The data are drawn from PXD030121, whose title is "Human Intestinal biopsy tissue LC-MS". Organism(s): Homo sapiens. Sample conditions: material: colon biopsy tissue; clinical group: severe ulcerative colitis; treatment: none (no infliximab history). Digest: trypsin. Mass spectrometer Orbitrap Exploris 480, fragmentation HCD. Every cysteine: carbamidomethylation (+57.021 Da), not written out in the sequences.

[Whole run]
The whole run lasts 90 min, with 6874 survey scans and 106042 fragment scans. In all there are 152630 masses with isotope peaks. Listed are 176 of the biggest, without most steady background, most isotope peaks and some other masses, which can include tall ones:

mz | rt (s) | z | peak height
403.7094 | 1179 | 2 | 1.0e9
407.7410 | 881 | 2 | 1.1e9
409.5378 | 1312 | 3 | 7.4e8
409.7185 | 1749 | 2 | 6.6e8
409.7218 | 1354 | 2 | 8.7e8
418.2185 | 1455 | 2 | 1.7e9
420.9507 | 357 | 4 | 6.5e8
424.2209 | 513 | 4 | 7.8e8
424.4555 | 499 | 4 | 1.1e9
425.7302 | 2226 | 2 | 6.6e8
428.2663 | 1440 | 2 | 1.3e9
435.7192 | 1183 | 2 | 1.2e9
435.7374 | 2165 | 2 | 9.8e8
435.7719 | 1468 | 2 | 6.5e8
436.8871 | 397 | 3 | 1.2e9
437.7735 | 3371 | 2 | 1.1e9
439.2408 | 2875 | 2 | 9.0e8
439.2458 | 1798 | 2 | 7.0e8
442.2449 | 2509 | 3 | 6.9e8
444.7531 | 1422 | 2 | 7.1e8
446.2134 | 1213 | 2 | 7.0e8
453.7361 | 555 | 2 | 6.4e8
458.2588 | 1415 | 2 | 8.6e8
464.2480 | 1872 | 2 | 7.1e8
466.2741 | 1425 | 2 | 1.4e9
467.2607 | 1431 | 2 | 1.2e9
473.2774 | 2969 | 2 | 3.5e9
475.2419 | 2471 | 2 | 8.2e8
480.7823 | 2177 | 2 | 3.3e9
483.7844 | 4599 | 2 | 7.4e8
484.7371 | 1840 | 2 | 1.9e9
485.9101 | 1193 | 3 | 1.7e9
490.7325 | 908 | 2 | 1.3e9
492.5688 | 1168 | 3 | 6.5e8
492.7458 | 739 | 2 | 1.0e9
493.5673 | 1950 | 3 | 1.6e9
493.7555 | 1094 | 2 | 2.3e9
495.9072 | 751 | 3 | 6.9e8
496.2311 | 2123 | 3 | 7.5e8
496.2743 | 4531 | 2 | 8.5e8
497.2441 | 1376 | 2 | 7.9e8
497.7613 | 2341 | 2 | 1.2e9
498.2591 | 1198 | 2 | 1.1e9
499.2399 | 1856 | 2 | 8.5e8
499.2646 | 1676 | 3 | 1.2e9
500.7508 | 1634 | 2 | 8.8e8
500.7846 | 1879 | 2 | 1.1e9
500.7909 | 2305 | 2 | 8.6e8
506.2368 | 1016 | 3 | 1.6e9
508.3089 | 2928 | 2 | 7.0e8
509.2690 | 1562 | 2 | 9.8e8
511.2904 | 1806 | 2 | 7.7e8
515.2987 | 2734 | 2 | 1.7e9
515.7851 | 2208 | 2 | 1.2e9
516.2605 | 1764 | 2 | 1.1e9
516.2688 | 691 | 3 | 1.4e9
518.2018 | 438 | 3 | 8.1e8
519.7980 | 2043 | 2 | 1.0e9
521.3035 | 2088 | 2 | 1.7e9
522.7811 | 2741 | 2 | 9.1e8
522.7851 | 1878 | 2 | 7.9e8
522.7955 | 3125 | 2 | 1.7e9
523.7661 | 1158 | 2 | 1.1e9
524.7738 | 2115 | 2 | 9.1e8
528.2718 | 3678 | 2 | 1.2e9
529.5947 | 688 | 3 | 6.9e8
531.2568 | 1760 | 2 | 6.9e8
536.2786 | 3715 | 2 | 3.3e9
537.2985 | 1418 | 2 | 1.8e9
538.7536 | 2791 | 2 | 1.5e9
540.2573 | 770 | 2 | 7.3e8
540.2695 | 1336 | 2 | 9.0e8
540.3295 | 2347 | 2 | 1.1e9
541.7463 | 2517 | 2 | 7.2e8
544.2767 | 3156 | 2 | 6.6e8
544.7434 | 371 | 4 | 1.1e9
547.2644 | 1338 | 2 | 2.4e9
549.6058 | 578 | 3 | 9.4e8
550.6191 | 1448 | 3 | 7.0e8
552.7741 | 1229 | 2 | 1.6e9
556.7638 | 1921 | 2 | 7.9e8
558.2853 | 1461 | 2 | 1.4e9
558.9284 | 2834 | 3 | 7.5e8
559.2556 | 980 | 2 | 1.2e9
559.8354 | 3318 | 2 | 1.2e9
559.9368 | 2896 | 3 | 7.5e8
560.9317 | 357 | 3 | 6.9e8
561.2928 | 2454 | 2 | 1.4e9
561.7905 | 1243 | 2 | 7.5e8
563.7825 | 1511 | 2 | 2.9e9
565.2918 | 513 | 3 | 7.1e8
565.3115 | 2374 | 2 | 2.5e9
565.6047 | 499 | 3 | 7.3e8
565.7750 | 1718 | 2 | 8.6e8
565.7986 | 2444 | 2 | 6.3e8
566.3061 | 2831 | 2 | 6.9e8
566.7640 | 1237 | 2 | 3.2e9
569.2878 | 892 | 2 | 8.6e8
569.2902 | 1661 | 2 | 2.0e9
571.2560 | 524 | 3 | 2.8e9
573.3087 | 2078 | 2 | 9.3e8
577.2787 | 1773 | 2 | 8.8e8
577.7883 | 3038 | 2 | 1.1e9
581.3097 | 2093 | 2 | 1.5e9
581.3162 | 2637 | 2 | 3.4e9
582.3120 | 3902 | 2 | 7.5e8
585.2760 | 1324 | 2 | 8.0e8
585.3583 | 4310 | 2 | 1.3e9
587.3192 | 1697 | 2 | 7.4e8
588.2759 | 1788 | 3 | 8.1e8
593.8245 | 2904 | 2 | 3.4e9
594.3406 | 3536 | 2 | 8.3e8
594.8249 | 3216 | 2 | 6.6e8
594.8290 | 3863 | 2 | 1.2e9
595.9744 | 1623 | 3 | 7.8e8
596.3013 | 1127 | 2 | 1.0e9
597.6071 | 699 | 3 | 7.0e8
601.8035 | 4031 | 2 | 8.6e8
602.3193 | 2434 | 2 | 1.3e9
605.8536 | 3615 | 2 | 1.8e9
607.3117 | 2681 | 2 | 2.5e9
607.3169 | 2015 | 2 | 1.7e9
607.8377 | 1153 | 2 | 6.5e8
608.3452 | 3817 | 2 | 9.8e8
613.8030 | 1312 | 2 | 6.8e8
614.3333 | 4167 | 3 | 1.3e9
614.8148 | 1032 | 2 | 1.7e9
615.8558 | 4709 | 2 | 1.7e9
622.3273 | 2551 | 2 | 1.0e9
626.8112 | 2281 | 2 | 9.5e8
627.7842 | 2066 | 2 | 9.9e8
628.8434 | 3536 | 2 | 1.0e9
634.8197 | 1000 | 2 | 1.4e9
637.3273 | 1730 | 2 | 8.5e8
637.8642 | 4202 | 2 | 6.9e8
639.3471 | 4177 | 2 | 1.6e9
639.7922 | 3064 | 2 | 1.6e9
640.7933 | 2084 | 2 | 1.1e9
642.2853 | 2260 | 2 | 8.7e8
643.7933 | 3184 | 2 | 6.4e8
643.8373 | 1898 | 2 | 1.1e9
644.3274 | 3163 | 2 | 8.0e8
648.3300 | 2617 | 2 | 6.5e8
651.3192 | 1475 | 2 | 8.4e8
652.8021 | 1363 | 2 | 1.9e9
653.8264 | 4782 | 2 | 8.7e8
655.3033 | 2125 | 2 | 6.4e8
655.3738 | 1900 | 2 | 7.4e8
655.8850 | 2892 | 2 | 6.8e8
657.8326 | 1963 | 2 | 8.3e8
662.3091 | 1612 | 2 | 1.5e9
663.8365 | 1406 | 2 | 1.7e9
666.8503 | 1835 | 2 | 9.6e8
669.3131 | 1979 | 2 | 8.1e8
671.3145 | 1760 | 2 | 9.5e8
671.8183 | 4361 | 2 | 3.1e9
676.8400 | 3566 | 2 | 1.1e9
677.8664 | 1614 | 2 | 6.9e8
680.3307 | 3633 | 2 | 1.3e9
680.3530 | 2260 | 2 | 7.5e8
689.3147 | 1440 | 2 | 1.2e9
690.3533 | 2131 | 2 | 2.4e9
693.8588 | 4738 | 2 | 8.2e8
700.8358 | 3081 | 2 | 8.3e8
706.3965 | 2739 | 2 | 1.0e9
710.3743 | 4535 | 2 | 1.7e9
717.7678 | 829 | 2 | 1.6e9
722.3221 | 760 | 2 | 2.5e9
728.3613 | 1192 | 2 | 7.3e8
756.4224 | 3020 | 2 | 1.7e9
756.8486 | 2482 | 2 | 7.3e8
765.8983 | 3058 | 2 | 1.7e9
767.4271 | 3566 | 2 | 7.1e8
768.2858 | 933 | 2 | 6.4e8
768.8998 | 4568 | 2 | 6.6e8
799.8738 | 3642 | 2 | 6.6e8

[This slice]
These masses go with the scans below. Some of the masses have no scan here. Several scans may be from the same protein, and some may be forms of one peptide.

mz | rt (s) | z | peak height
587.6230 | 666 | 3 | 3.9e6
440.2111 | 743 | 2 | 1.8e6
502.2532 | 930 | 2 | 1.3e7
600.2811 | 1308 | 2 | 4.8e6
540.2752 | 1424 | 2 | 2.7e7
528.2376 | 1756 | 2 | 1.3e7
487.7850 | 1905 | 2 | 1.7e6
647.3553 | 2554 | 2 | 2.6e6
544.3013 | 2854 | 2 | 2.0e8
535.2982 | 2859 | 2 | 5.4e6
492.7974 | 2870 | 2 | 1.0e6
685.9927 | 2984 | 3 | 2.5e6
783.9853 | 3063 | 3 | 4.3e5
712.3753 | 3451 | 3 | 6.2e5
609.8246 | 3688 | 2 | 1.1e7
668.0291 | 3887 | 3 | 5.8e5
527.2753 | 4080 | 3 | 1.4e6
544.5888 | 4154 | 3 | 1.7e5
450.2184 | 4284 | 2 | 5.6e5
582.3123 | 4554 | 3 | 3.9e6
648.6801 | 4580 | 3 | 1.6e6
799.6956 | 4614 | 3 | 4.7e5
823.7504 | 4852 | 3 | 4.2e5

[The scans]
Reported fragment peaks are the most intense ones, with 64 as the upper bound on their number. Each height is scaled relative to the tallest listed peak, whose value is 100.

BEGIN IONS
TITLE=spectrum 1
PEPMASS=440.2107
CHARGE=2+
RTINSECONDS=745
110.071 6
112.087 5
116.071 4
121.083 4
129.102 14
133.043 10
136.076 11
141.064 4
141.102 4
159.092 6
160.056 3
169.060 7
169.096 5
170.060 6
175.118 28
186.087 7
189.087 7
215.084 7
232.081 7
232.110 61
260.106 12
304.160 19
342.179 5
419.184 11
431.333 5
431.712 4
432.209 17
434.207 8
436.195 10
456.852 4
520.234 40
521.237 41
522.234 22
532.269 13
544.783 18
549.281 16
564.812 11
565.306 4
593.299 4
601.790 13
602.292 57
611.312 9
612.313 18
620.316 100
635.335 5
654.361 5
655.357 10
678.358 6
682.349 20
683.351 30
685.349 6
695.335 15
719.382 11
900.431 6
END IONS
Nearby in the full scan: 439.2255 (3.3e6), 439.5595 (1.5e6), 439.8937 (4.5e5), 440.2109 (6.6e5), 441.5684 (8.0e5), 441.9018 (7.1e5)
Matched peaks:
m/z 175.12: y1 +R
m/z 436.20: y3 +CT
m/z 549.28: y4 +L
m/z 620.32: y5 +A
m/z 719.38: y6 +V
m/z 260.11: b2 +CV
m/z 133.04: a1
m/z 232.11: a2
m/z 112.09: immonium R-17
Candidate: CVALCTR [confident, 98%]
Source protein: Bone marrow proteoglycan (PRG2, P13727)

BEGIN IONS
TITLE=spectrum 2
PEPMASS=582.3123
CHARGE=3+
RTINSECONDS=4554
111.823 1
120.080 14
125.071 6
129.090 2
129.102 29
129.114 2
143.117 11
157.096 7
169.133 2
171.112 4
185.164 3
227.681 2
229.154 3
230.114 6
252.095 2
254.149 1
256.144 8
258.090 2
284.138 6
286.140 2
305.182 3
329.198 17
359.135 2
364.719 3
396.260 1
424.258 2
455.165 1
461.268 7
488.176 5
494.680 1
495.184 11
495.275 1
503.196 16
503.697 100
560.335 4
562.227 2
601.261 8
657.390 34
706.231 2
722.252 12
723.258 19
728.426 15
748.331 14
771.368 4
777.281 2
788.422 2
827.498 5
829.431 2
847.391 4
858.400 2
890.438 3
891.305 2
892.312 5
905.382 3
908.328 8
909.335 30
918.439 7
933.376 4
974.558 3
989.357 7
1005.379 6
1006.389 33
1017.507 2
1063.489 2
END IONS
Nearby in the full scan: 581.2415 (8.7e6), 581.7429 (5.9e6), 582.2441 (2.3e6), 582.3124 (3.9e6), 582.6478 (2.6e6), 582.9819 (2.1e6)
Matched peaks:
m/z 305.18: y3 +ASK
m/z 461.27: y5 +GV
m/z 560.34: y6 +V
m/z 657.39: y7 +P
m/z 329.20: y7(2+)
m/z 728.43: y8 +A
m/z 364.72: y8(2+)
m/z 827.50: y9 +V
m/z 974.56: y10 +F
m/z 171.11: b2 +GL
m/z 771.37: b7
m/z 918.44: b8 +F
m/z 1017.51: b9 +V
m/z 129.10: y1-18
m/z 143.12: a2
m/z 890.44: a8
m/z 254.15: PVG internal
m/z 359.14: PCT internal
m/z 488.18: PCTE internal
m/z 601.26: PCTEL internal
m/z 748.33: PCTELF internal
m/z 120.08: immonium F
Candidate: GLPCTELFVAPVGVASK [confident, 99%]
Source protein: Ladinin-1 (LAD1, O00515)

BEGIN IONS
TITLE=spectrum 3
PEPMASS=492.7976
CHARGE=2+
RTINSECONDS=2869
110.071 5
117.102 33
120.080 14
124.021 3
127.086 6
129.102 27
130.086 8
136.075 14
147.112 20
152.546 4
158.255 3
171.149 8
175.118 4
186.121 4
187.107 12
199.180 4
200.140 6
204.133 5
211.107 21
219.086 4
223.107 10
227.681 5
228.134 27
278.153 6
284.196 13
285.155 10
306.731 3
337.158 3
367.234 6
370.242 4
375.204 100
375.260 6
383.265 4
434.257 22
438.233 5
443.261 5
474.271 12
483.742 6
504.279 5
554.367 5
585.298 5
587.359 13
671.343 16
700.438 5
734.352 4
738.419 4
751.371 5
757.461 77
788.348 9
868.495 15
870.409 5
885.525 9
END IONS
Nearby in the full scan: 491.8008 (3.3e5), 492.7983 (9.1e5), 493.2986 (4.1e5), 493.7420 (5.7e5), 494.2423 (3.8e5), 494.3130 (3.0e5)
Matched peaks:
m/z 147.11: y1 +K
m/z 278.15: y2 +M
m/z 375.20: y3 +P
m/z 474.27: y4 +V
m/z 587.36: y5 +L
m/z 700.44: y6 +L
m/z 757.46: y7 +G
m/z 885.53: y8 +Q
m/z 443.26: y8(2+)
m/z 228.13: b2 +VQ
m/z 285.16: b3 +G
m/z 129.10: y1-18
m/z 130.09: y1-17
m/z 868.50: y8-17
m/z 211.11: b2-17
m/z 200.14: a2
m/z 284.20: GLL internal
m/z 383.27: GLLV internal
Candidate: VQGLLVPMK [confident, 99%]
Source protein: Nuclear pore complex protein Nup214 (NUP214, P35658)

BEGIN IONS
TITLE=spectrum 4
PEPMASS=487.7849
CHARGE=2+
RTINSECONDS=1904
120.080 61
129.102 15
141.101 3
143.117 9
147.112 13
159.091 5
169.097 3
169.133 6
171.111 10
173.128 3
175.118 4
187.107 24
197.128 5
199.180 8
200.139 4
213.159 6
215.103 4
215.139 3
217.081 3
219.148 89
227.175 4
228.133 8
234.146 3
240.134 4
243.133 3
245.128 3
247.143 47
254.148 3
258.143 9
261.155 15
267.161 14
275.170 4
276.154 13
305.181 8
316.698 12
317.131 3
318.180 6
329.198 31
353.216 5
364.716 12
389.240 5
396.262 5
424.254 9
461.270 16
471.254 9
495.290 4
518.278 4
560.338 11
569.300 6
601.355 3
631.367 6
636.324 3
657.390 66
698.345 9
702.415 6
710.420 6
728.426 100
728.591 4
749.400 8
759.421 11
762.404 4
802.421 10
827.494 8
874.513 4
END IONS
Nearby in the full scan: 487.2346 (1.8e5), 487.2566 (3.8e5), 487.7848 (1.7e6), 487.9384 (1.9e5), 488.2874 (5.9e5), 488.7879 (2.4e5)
Compared with scan 2, the neutral mass is about 770.36 Da lighter. Shared peaks include scan 2's y3, y5, y6, y7, y7(2+), y8, y8(2+) and y9. Shifted by that mass: scan 2's b9 to 247.14 (b2 here).
Matched peaks:
m/z 147.11: y1 +K
m/z 234.15: y2 +S
m/z 305.18: y3 +A
m/z 461.27: y5 +GV
m/z 560.34: y6 +V
m/z 657.39: y7 +P
m/z 329.20: y7(2+)
m/z 728.43: y8 +A
m/z 364.72: y8(2+)
m/z 827.49: y9 +V
m/z 247.14: b2 +FV
m/z 318.18: b3 +A
m/z 129.10: y1-18
m/z 710.42: y8-18
m/z 219.15: a2
m/z 141.10: AP-28 internal
m/z 143.12: VA-28 internal
m/z 169.10: AP internal
m/z 169.13: PV-28 internal
m/z 171.11: VA internal
m/z 197.13: PV internal
m/z 228.13: GVA internal
m/z 240.13: VAS-18 internal
m/z 254.15: PVG internal
m/z 258.14: VAS internal
m/z 353.22: PVGV internal
m/z 424.25: PVGVA internal
m/z 120.08: immonium F
Candidate: FVAPVGVASK [confident, 99%]
Source protein: Ladinin-1 (LAD1, O00515)

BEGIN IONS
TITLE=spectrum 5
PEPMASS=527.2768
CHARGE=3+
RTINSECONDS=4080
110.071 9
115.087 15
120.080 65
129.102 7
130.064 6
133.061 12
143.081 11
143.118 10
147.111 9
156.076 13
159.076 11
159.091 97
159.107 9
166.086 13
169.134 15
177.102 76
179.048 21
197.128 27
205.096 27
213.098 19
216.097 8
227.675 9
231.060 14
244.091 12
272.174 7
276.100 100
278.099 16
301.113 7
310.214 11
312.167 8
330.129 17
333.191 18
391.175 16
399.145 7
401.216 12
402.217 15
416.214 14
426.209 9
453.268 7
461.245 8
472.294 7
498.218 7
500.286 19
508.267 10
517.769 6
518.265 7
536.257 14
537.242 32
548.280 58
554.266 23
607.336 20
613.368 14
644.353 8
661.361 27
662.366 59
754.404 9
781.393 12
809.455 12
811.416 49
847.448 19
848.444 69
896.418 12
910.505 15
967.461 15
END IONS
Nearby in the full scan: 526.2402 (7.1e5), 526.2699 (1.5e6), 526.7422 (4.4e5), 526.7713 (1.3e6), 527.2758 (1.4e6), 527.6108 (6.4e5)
Matched peaks:
m/z 156.08: y1 +H
m/z 213.10: y2 +G
m/z 312.17: y3 +V
m/z 426.21: y4 +N
m/z 554.27: y5 +Q
m/z 781.39: y8 +GGI
m/z 896.42: y9 +D
m/z 967.46: y10 +A
m/z 205.10: b2 +FG
m/z 401.22: b4 +VP
m/z 500.29: b5 +V
m/z 613.37: b6 +I
m/z 537.24: y5-17
m/z 177.10: a2
m/z 472.29: a5
m/z 244.09: ADG internal
m/z 301.11: ADGG internal
m/z 310.21: PVI internal
m/z 110.07: immonium H
m/z 120.08: immonium F
Candidate: FGVPVIADGGIQNVGH [confident, 99%]
Source protein: Inosine-5'-monophosphate dehydrogenase 2 (IMPDH2, P12268)

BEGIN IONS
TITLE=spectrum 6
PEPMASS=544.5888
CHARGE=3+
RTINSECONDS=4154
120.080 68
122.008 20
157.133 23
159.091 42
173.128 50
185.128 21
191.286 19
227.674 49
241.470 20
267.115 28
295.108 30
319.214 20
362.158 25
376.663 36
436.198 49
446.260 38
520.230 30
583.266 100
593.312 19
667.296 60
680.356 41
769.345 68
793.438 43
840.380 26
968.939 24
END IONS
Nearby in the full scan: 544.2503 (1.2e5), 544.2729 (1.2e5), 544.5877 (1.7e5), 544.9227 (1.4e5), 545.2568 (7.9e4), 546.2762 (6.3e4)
Matched peaks:
m/z 436.20: y3 +TCR
m/z 583.27: y4 +F
m/z 769.35: y5 +W
m/z 840.38: y6 +A
m/z 376.66: y5-17(2+)
m/z 173.13: a2
m/z 120.08: immonium F
m/z 159.09: immonium W
Candidate: SLQTFSQAWFTCR [probable, 90%]
Source protein: Bone marrow proteoglycan (PRG2, P13727)

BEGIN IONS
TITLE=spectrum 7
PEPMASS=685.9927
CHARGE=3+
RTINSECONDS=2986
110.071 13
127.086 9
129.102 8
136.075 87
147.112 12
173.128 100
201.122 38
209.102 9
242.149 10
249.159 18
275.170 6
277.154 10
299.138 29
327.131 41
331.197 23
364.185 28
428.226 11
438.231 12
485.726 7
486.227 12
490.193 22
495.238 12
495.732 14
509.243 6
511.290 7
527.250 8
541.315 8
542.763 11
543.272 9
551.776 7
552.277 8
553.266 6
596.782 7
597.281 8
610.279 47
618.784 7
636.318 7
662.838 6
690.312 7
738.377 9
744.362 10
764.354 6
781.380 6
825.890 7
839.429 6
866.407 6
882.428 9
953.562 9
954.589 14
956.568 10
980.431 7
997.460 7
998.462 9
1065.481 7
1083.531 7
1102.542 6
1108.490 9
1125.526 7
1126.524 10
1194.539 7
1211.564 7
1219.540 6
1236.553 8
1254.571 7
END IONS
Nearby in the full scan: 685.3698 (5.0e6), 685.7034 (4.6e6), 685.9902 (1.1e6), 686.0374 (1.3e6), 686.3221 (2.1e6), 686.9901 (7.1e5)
Matched peaks:
m/z 147.11: y1 +K
m/z 275.17: y2 +Q
m/z 438.23: y3 +Y
m/z 553.27: y4 +D
m/z 610.28: y5 +G
m/z 781.38: y6 +K[+43.0058]
m/z 882.43: y7 +T
m/z 997.46: y8 +D
m/z 1125.53: y9 +Q
m/z 201.12: b2 +SL
m/z 364.19: b3 +Y
m/z 527.25: b4 +Y
m/z 690.31: b5 +Y
m/z 129.10: y1-18
m/z 764.35: y6-17
m/z 980.43: y8-17
m/z 1108.49: y9-17
m/z 1236.55: y10-17
m/z 618.78: y10-17(2+)
m/z 509.24: b4-18
m/z 173.13: a2
m/z 242.15: IQ internal
m/z 249.16: LY-28 internal
m/z 277.15: LY internal
m/z 299.14: YY-28 internal
m/z 327.13: YY internal
m/z 490.19: YYY internal
m/z 136.08: immonium Y
m/z 998.46: y8 isotope
m/z 1126.52: y9 isotope
Candidate: SLYYYIQQDTK[+43.0058]GDYQK [probable, 90%]
Source protein: Annexin A2 (ANXA2, P07355) (or a close relative)

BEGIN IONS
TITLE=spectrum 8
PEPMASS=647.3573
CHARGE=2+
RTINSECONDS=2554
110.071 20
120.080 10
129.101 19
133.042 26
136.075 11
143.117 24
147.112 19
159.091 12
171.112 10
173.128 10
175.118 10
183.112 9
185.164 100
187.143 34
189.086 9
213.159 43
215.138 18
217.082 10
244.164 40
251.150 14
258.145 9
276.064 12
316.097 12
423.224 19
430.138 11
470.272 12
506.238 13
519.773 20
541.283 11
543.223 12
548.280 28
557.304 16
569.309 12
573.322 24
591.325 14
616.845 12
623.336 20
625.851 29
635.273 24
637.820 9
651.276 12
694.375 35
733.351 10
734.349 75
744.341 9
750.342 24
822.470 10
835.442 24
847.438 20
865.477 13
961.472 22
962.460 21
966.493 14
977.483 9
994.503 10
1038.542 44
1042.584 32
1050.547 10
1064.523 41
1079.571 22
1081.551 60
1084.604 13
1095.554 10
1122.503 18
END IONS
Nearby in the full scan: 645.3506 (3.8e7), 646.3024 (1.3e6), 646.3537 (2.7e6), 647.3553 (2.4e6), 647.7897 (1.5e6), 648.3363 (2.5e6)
Matched peaks:
m/z 147.11: y1 +K
m/z 423.22: y3 +FE
m/z 623.34: y5 +SI
m/z 694.38: y6 +A
m/z 865.48: y7 +K[+43.0058]
m/z 994.50: y8 +E
m/z 1081.55: y9 +S
m/z 541.28: y9(2+)
m/z 213.16: b2 +LV
m/z 129.10: y1-18
m/z 258.15: y2-18
m/z 977.48: y8-17
m/z 1064.52: y9-17
m/z 185.16: a2
m/z 120.08: immonium F
Candidate: LVSEK[+43.0058]ASIFEK [probable, 90%]
Source protein: Ladinin-1 (LAD1, O00515)

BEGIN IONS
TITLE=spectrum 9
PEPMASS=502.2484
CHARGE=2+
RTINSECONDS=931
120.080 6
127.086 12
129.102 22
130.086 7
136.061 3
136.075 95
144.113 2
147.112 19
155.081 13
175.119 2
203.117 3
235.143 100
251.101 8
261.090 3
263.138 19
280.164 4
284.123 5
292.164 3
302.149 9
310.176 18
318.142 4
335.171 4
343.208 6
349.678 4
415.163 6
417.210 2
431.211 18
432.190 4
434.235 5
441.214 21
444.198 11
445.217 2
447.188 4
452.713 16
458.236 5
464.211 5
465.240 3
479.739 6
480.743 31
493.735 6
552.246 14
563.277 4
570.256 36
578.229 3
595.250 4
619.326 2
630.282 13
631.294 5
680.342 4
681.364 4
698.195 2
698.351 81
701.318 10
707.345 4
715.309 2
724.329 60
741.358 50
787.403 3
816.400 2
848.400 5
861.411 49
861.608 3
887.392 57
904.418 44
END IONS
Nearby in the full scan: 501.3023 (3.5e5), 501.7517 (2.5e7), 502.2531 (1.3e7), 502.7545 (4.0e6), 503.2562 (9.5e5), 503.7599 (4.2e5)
Matched peaks:
m/z 147.11: y1 +K
m/z 310.18: y2 +Y
m/z 441.21: y3 +M
m/z 570.26: y4 +E
m/z 741.36: y5 +K[+43.0058]
m/z 904.42: y6 +Y
m/z 452.71: y6(2+)
m/z 263.14: b2 +VY
m/z 434.24: b3 +K[+43.0058]
m/z 563.28: b4 +E
m/z 129.10: y1-18
m/z 130.09: y1-17
m/z 292.16: y2-18
m/z 552.25: y4-18
m/z 724.33: y5-17
m/z 887.39: y6-17
m/z 444.20: y6-17(2+)
m/z 417.21: b3-17
m/z 235.14: a2
m/z 493.74: precursor-17(2+)
m/z 261.09: EM internal
m/z 335.17: YK[+43.0058] internal
m/z 432.19: K[+43.0058]EM internal
m/z 464.21: YK[+43.0058]E internal
m/z 595.25: YK[+43.0058]EM internal
m/z 136.08: immonium Y
Candidate: VYK[+43.0058]EMYK [probable, 90%]
Source protein: Annexin A2 (ANXA2, P07355) (or a close relative)

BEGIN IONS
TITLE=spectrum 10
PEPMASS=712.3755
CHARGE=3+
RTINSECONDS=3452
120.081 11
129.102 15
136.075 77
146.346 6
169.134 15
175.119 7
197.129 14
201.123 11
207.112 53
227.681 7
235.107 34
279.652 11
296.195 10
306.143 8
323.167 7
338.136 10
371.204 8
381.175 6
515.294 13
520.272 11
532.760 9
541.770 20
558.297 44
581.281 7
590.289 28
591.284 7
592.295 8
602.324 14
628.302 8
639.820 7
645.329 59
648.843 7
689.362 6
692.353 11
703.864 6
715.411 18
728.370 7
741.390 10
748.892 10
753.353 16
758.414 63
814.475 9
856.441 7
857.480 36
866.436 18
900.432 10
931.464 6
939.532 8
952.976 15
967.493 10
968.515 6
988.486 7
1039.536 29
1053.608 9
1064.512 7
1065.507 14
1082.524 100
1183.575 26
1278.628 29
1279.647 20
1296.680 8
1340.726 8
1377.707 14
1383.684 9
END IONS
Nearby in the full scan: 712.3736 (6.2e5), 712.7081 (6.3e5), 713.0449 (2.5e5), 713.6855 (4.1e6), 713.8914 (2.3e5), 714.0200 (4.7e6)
Matched peaks:
m/z 175.12: y1 +R
m/z 558.30: y4 +PK[+43.0058]D
m/z 279.65: y4(2+)
m/z 645.33: y5 +S
m/z 323.17: y5(2+)
m/z 758.41: y6 +L
m/z 857.48: y7 +V
m/z 1053.61: y9 +PV
m/z 753.35: b6
m/z 866.44: b7 +I
m/z 967.49: b8 +T
m/z 1082.52: b9 +D
m/z 541.77: b9(2+)
m/z 590.29: b10(2+) +P
m/z 1278.63: b11 +V
m/z 639.82: b11(2+)
m/z 1377.71: b12 +V
m/z 689.36: b12(2+)
m/z 628.30: y5-17
m/z 741.39: y6-17
m/z 371.20: y6-17(2+)
m/z 939.53: y8-17
m/z 1064.51: b9-18
m/z 1065.51: b9-17
m/z 532.76: b9-18(2+)
m/z 581.28: b10-18(2+)
m/z 169.13: PV-28 internal
m/z 197.13: PV internal
m/z 201.12: LS internal
m/z 296.20: PVV internal
m/z 120.08: immonium F
m/z 136.08: immonium Y
Candidate: KYEQGFITDPVVLSPK[+43.0058]DR [probable, 90%]
Source protein: Inosine-5'-monophosphate dehydrogenase 2 (IMPDH2, P12268)

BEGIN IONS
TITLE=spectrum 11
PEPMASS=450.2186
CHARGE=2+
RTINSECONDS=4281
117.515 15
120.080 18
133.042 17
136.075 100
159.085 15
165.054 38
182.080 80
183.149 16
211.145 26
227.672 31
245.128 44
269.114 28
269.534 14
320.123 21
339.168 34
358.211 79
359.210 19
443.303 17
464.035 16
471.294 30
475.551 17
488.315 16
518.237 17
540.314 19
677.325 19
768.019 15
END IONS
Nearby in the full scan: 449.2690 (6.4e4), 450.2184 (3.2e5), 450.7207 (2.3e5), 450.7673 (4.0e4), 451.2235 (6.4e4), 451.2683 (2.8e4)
Matched peaks:
m/z 182.08: y1 +Y
m/z 269.11: y2 +S
m/z 211.15: b2 +LP
m/z 358.21: b3 +F
m/z 471.29: b4 +I
m/z 183.15: a2
m/z 443.30: a4
m/z 245.13: PF internal
m/z 120.08: immonium F
m/z 133.04: immonium C(cam)
m/z 136.08: immonium Y
Candidate: LPFICSY [confident, 99%]
Source protein: Bone marrow proteoglycan (PRG2, P13727)

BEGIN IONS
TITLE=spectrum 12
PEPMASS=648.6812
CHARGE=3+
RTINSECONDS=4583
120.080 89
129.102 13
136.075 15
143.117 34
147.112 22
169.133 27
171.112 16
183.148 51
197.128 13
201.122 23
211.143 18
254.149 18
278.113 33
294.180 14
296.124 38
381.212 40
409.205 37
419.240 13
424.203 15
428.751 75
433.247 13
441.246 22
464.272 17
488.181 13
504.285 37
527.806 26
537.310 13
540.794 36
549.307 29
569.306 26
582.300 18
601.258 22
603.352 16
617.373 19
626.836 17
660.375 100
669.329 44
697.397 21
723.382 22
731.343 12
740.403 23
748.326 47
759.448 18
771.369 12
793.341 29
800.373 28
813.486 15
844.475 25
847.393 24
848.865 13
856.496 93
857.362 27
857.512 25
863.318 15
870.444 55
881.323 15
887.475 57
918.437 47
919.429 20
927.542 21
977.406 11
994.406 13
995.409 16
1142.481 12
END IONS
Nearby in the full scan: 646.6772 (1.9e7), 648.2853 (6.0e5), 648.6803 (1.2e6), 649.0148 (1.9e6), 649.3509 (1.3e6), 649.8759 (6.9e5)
Relative to scan 2, the neutral mass is about 199.11 Da heavier. Recurring here: scan 2's b2, b7 and b8. Moved by the same mass, divided by the ion's charge: scan 2's y3 to 504.29 (y4 here), y5 to 660.38 (y6 here), y6 to 759.45 (y7 here), y7 to 856.50 (y8 here), y7(2+) to 428.75 (y8(2+) here).
Matched peaks:
m/z 433.25: y3 +SK[+43.0058]R
m/z 504.29: y4 +A
m/z 603.35: y5 +V
m/z 660.38: y6 +G
m/z 759.45: y7 +V
m/z 856.50: y8 +P
m/z 428.75: y8(2+)
m/z 927.54: y9 +A
m/z 464.27: y9(2+)
m/z 887.48: y16(2+)
m/z 171.11: b2 +GL
m/z 771.37: b7
m/z 918.44: b8 +F
m/z 143.12: a2
m/z 254.15: PVG internal
m/z 488.18: PCTE internal
m/z 601.26: PCTEL internal
m/z 748.33: PCTELF internal
m/z 120.08: immonium F
Candidate: GLPCTELFVAPVGVASK[+43.0058]R [probable, 90%]
Source protein: Ladinin-1 (LAD1, O00515)

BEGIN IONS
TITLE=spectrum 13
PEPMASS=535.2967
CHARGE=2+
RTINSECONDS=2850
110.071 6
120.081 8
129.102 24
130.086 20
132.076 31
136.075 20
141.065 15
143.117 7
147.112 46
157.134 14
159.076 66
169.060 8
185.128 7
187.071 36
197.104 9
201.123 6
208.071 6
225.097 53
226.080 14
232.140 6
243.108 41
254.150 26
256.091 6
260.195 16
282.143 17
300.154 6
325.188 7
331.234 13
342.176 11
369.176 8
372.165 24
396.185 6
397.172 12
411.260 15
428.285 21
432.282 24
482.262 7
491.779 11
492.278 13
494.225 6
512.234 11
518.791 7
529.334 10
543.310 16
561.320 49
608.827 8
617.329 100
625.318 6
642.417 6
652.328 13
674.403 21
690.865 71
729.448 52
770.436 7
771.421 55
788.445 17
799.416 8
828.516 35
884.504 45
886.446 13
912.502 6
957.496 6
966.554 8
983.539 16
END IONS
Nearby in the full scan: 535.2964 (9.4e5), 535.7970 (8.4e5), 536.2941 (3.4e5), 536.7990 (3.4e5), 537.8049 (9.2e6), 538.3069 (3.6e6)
Matched peaks: -
Candidate: no reliable match

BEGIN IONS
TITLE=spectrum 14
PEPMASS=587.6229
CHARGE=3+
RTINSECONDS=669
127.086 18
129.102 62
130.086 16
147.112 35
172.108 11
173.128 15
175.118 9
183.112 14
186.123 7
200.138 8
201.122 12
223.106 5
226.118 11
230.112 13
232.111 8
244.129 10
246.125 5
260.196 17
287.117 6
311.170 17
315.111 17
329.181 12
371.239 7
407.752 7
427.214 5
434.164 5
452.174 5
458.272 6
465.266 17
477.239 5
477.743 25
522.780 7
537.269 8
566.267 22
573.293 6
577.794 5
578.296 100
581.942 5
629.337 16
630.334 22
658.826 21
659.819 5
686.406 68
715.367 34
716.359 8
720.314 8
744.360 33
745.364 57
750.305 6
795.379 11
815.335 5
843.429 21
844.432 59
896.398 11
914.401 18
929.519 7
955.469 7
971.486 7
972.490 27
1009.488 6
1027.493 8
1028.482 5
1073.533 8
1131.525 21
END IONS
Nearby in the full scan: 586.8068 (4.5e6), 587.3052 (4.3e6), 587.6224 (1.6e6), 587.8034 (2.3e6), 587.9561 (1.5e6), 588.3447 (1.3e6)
Matched peaks:
m/z 147.11: y1 +K
m/z 246.13: y4(2+) +SEQ
m/z 720.31: y6 +DN
m/z 1131.53: y11
m/z 566.27: y11(2+)
m/z 658.83: y13(2+) +GK
m/z 715.37: y14(2+) +I
m/z 795.38: y15(2+) +C
m/z 630.33: b5
m/z 129.10: y1-18
m/z 130.09: y1-17
m/z 315.11: b2-17
m/z 427.21: b3-18
m/z 581.94: precursor-17(3+)
Candidate: K[+43.0058]CIGKPGGSLDNSEQK [unlikely, 30%]; [+43.0058]-KCIGKPGGSLDNSEQK [unlikely, 10%]
Source protein: Mitochondrial import inner membrane translocase subunit Tim13 (TIMM13, Q9Y5L4), if the peptide is right

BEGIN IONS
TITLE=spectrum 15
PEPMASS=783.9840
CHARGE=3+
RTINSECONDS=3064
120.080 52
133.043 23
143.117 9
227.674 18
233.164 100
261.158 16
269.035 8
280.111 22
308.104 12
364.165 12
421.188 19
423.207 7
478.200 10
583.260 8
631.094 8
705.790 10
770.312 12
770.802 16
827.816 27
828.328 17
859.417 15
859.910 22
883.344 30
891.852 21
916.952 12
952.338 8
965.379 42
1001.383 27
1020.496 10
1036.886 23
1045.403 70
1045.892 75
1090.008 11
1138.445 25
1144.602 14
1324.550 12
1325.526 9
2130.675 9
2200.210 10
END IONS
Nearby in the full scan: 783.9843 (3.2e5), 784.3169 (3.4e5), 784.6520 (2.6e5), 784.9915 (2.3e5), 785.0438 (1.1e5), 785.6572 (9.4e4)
Matched peaks:
m/z 364.17: y3 +CGK
m/z 478.20: y4 +N
m/z 1001.38: y8
m/z 1138.45: y9 +H
m/z 770.31: y12(2+) +SQW
m/z 827.82: y13(2+) +D
m/z 891.85: y14(2+) +Q
m/z 965.38: y15(2+) +F
m/z 1045.40: y16(2+) +C
m/z 261.16: b2 +FI
m/z 421.19: b3 +C
m/z 883.34: y14-17(2+)
m/z 1036.89: y16-17(2+)
m/z 233.16: a2
m/z 280.11: CF-28 internal
m/z 308.10: CF internal
m/z 120.08: immonium F
m/z 133.04: immonium C(cam)
Candidate: FICFQDSQWHSECFNCGK [confident, 99%]
Source protein: Four and a half LIM domains protein 5 (FHL5, Q5TD97)

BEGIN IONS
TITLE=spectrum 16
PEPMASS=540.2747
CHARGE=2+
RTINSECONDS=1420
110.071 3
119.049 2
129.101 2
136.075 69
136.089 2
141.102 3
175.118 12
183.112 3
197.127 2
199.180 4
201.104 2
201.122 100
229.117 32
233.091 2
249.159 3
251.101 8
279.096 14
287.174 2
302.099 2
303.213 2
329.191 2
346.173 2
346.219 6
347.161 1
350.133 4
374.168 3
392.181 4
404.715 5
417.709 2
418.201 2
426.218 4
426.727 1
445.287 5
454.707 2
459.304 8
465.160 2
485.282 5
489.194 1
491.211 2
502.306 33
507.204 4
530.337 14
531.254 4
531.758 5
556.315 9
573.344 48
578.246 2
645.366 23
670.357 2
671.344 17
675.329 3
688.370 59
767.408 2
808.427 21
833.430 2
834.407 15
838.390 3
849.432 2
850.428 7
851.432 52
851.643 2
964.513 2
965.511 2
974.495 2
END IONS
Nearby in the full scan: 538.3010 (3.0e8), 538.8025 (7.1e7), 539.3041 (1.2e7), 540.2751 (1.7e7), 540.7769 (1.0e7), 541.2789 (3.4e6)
Matched peaks:
m/z 175.12: y1 +R
m/z 346.22: y2 +K[+43.0058]
m/z 445.29: y3 +V
m/z 502.31: y4 +G
m/z 573.34: y5 +A
m/z 287.17: y5(2+)
m/z 688.37: y6 +D
m/z 851.43: y7 +Y
m/z 426.22: y7(2+)
m/z 964.51: y8 +L
m/z 229.12: b2 +DL
m/z 392.18: b3 +Y
m/z 507.20: b4 +D
m/z 578.25: b5 +A
m/z 329.19: y2-17
m/z 485.28: y4-17
m/z 556.32: y5-17
m/z 670.36: y6-18
m/z 671.34: y6-17
m/z 833.43: y7-18
m/z 834.41: y7-17
m/z 417.71: y7-17(2+)
m/z 374.17: b3-18
m/z 489.19: b4-18
m/z 201.12: a2
m/z 531.76: precursor-17(2+)
m/z 251.10: YD-28 internal
m/z 279.10: YD internal
m/z 350.13: YDA internal
m/z 136.08: immonium Y
m/z 965.51: y8 isotope
Candidate: DLYDAGVK[+43.0058]R [probable, 90%]
Source protein: Annexin A2 (ANXA2, P07355) (or a close relative)

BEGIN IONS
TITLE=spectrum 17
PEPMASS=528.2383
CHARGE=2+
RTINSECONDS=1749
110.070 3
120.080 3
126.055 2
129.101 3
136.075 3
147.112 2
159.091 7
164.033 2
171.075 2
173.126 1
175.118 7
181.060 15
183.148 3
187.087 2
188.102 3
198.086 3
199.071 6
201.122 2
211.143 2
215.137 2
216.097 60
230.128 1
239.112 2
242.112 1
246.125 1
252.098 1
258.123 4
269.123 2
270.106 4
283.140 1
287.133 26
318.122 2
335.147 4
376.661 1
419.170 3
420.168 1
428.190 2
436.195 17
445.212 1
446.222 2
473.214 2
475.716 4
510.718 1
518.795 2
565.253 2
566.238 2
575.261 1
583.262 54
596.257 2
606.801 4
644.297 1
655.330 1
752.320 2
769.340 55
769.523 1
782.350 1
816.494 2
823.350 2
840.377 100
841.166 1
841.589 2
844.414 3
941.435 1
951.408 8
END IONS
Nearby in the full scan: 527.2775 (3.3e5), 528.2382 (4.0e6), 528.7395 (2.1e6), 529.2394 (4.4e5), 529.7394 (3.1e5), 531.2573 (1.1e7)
Relative to scan 6, the neutral mass is about 576.28 Da lighter. The peaks in common include scan 6's y3, y4, y5 and y6.
Matched peaks:
m/z 175.12: y1 +R
m/z 335.15: y2 +C
m/z 436.20: y3 +T
m/z 583.26: y4 +F
m/z 769.34: y5 +W
m/z 840.38: y6 +A
m/z 216.10: b2 +SQ
m/z 287.13: b3 +A
m/z 473.21: b4 +W
m/z 318.12: y2-17
m/z 419.17: y3-17
m/z 565.25: y4-18
m/z 566.24: y4-17
m/z 752.32: y5-17
m/z 376.66: y5-17(2+)
m/z 823.35: y6-17
m/z 951.41: y7-17
m/z 475.72: y7-18(2+)
m/z 198.09: b2-18
m/z 199.07: b2-17
m/z 269.12: b3-18
m/z 270.11: b3-17
m/z 188.10: a2
m/z 230.13: AW-28 internal
m/z 258.12: AW internal
m/z 120.08: immonium F
m/z 159.09: immonium W
Candidate: SQAWFTCR [confident, 99%]
Source protein: Bone marrow proteoglycan (PRG2, P13727)

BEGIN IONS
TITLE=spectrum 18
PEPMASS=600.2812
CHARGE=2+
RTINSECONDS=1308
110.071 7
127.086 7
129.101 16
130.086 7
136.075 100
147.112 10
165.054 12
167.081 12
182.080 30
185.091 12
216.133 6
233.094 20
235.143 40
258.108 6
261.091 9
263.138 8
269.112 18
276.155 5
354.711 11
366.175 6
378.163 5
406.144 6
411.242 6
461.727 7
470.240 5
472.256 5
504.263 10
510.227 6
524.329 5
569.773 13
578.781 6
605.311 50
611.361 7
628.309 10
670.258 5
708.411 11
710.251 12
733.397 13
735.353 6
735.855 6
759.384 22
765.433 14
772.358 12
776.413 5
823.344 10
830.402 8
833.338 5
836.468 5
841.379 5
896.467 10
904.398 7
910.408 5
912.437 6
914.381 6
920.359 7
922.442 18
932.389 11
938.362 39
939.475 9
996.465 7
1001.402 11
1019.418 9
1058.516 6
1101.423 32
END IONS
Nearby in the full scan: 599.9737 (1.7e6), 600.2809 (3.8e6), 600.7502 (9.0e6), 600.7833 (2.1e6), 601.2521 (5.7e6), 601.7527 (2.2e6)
Matched peaks:
m/z 147.11: y1 +K
m/z 276.16: y2 +E
m/z 504.26: y4 +DL
m/z 605.31: y5 +T
m/z 776.41: y6 +K[+43.0058]
m/z 939.48: y7 +Y
m/z 470.24: y7(2+)
m/z 261.09: b2 +EM
m/z 129.10: y1-18
m/z 130.09: y1-17
m/z 759.38: y6-17
m/z 922.44: y7-17
m/z 461.73: y7-17(2+)
m/z 406.14: b3-18
m/z 233.09: a2
m/z 136.08: immonium Y
Candidate: EMYK[+43.0058]TDLEK [probable, 90%]
Source protein: Annexin A2 (ANXA2, P07355) (or a close relative)

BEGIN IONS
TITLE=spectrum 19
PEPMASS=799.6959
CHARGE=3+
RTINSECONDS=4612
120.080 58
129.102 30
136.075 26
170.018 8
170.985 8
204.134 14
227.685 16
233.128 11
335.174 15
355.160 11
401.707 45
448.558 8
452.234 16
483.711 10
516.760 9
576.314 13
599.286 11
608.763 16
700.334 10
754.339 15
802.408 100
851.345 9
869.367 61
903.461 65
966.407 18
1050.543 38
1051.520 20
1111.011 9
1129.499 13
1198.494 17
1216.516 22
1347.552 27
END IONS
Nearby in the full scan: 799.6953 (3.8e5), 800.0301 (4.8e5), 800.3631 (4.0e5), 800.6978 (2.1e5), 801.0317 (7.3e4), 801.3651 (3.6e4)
Matched peaks:
m/z 204.13: y2 +GK
m/z 335.17: y3 +M
m/z 576.31: y5 +QI
m/z 802.41: y7 +PE
m/z 401.71: y7(2+)
m/z 903.46: y8 +T
m/z 452.23: y8(2+)
m/z 1050.54: y9 +F
m/z 754.34: b6
m/z 869.37: b7 +D
m/z 966.41: b8 +P
m/z 483.71: b8(2+)
m/z 1129.50: b9 +Y
m/z 1216.52: b10 +S
m/z 608.76: b10(2+)
m/z 1347.55: b11 +M
m/z 129.10: y1-18
m/z 516.76: y9-18(2+)
m/z 851.35: b7-18
m/z 1198.49: b10-18
m/z 355.16: PEQ internal
m/z 599.29: PEQIM internal
m/z 120.08: immonium F
m/z 136.08: immonium Y
Candidate: KYEEGFDPYSMFTPEQIMGK [confident, 99%]
Source protein: Harmonin (USH1C, Q9Y6N9)

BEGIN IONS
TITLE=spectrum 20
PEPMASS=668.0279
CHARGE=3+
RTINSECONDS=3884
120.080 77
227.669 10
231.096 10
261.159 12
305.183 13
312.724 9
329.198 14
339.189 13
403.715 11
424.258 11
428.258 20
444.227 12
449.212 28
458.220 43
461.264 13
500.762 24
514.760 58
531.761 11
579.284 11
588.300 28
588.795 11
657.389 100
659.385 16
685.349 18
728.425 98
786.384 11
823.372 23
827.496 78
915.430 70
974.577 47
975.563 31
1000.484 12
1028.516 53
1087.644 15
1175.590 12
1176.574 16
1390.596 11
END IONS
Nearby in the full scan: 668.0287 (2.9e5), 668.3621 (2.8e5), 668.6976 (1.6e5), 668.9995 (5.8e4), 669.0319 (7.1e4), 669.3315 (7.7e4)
Compared with scan 2, this peptide measures about 257.15 Da heavier. Recurring here: scan 2's y3, y5, y7, y7(2+), y8, y9 and y10. Moved by the same mass: scan 2's b2 to 428.26 (b4 here), b7 to 1028.52 (b9 here), b8 to 1175.59 (b10 here).
Matched peaks:
m/z 305.18: y3 +ASK
m/z 461.26: y5 +GV
m/z 657.39: y7 +PV
m/z 329.20: y7(2+)
m/z 728.43: y8 +A
m/z 827.50: y9 +V
m/z 974.58: y10 +F
m/z 1087.64: y11 +L
m/z 428.26: b4
m/z 685.35: b6 +PC
m/z 786.38: b7 +T
m/z 915.43: b8 +E
m/z 458.22: b8(2+)
m/z 1028.52: b9 +L
m/z 514.76: b9(2+)
m/z 1175.59: b10 +F
m/z 588.30: b10(2+)
m/z 449.21: b8-18(2+)
m/z 579.28: b10-18(2+)
m/z 231.10: TE internal
m/z 261.16: LF internal
m/z 120.08: immonium F
Candidate: SR[+14.0157]GLPCTELFVAPVGVASK [probable, 85%]
Source protein: Ladinin-1 (LAD1, O00515)

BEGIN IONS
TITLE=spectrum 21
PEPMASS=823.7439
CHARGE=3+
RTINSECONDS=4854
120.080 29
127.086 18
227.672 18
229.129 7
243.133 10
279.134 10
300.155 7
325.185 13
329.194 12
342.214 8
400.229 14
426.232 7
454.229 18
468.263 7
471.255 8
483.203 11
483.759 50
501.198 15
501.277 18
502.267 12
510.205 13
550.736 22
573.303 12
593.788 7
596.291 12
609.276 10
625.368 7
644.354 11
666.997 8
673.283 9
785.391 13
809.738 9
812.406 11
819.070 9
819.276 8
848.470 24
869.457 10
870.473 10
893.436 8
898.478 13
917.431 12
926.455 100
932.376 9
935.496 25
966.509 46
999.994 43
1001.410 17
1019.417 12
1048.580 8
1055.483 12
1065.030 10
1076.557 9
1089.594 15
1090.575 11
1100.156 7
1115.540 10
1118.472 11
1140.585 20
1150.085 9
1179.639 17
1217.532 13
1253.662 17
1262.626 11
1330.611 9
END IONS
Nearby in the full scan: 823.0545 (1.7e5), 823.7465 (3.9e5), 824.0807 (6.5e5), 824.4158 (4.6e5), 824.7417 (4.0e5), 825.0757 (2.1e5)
Matched peaks:
m/z 400.23: y3 +PQR
m/z 501.28: y4 +T
m/z 848.47: y7 +PIH
m/z 935.50: y8 +S
m/z 468.26: y8(2+)
m/z 1048.58: y9 +L
m/z 1179.64: y10 +M
m/z 812.41: y14(2+)
m/z 926.46: y16(2+) +PM
m/z 999.99: y17(2+) +F
m/z 229.13: b2 +K[+43.0058]G
m/z 342.21: b3 +L
m/z 471.26: b4 +E
m/z 325.19: b3-17
m/z 454.23: b4-17
m/z 300.16: GLE internal
m/z 673.28: PMTDLD internal
m/z 120.08: immonium F
Candidate: K[+43.0058]GLEFPMTDLDMLSPIHTPQR [probable, 90%]
Source protein: Target of Myb1 membrane trafficking protein (TOM1, O60784)

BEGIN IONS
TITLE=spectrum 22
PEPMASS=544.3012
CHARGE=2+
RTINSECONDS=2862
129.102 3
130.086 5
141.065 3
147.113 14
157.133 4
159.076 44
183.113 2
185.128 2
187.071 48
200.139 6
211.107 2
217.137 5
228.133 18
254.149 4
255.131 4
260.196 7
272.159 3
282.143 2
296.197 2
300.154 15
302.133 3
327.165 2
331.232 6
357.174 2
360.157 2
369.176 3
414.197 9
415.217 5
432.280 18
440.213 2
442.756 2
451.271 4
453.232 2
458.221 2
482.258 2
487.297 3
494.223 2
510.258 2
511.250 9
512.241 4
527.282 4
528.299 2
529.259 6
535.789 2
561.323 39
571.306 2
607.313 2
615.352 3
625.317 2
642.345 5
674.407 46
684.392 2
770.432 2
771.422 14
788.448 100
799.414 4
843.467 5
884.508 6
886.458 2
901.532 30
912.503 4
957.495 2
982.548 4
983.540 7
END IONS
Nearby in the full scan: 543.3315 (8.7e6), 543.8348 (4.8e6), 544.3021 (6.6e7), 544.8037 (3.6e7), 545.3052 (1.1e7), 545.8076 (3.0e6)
Matched peaks:
m/z 147.11: y1 +K
m/z 260.20: y2 +I
m/z 331.23: y3 +A
m/z 432.28: y4 +T
m/z 561.32: y5 +E
m/z 674.41: y6 +I
m/z 788.45: y7 +N
m/z 901.53: y8 +L
m/z 451.27: y8(2+)
m/z 187.07: b2 +DA
m/z 300.15: b3 +L
m/z 414.20: b4 +N
m/z 527.28: b5 +I
m/z 129.10: y1-18
m/z 130.09: y1-17
m/z 770.43: y7-18
m/z 771.42: y7-17
m/z 884.51: y8-17
m/z 442.76: y8-17(2+)
m/z 282.14: b3-18
m/z 510.26: b5-17
m/z 159.08: a2
m/z 272.16: a3
m/z 535.79: precursor-17(2+)
m/z 157.13: AL-28 internal
m/z 185.13: AL internal
m/z 200.14: LN-28 internal
m/z 228.13: LN internal
m/z 302.13: ETA internal
m/z 357.17: NIE internal
m/z 415.22: IETA internal
m/z 458.22: NIET internal
Candidate: DALNIETAIK [confident, 99%]
Source protein: Annexin A2 (ANXA2, P07355) (or a close relative)

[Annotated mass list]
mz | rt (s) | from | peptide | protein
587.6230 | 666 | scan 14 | K[+43.0058]CIGKPGGSLDNSEQK (only a guess) | TIMM13, if the peptide is right
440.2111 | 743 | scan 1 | CVALCTR | PRG2
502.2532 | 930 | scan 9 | VYK[+43.0058]EMYK | ANXA2 (or a close relative)
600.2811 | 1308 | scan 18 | EMYK[+43.0058]TDLEK | ANXA2 (or a close relative)
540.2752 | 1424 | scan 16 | DLYDAGVK[+43.0058]R | ANXA2 (or a close relative)
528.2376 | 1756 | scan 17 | SQAWFTCR | PRG2
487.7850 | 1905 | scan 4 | FVAPVGVASK | LAD1
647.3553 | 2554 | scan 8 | LVSEK[+43.0058]ASIFEK | LAD1
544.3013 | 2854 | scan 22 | DALNIETAIK | ANXA2 (or a close relative)
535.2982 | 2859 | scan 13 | unlabelled | -
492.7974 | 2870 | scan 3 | VQGLLVPMK | NUP214
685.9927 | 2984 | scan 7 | SLYYYIQQDTK[+43.0058]GDYQK | ANXA2 (or a close relative)
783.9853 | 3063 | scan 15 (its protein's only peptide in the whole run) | FICFQDSQWHSECFNCGK | FHL5 (rests on one peptide)
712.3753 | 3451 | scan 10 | KYEQGFITDPVVLSPK[+43.0058]DR | IMPDH2
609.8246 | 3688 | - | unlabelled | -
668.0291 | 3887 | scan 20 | SR[+14.0157]GLPCTELFVAPVGVASK | LAD1
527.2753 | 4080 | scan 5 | FGVPVIADGGIQNVGH | IMPDH2
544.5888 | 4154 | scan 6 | SLQTFSQAWFTCR | PRG2
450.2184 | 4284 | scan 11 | LPFICSY | PRG2
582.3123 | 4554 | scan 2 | GLPCTELFVAPVGVASK | LAD1
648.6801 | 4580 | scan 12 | GLPCTELFVAPVGVASK[+43.0058]R | LAD1
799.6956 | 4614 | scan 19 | KYEEGFDPYSMFTPEQIMGK | USH1C
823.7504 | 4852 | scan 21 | K[+43.0058]GLEFPMTDLDMLSPIHTPQR | TOM1

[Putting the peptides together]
- Scans 1, 6, 11 and 17: 4 peptides of Bone marrow proteoglycan (PRG2, P13727). These scans cover residues 114-126, 197-203 and 216-222 of its 222 residues.
- Scans 2, 4, 8, 12 and 20: 5 peptides of Ladinin-1 (LAD1, O00515). These scans cover residues 255-265 and 423-442 of its 517 residues.
- Scans 5 and 10: 2 peptides of Inosine-5'-monophosphate dehydrogenase 2 (IMPDH2, P12268). These scans cover residues 109-126 and 357-372 of its 514 residues.
- Scans 7, 9, 16, 18 and 22: 5 peptides of Annexin A2 (ANXA2, P07355). These scans cover residues 38-47, 146-157, 197-205 and 314-329 of its 339 residues. Each could also come from a close relative.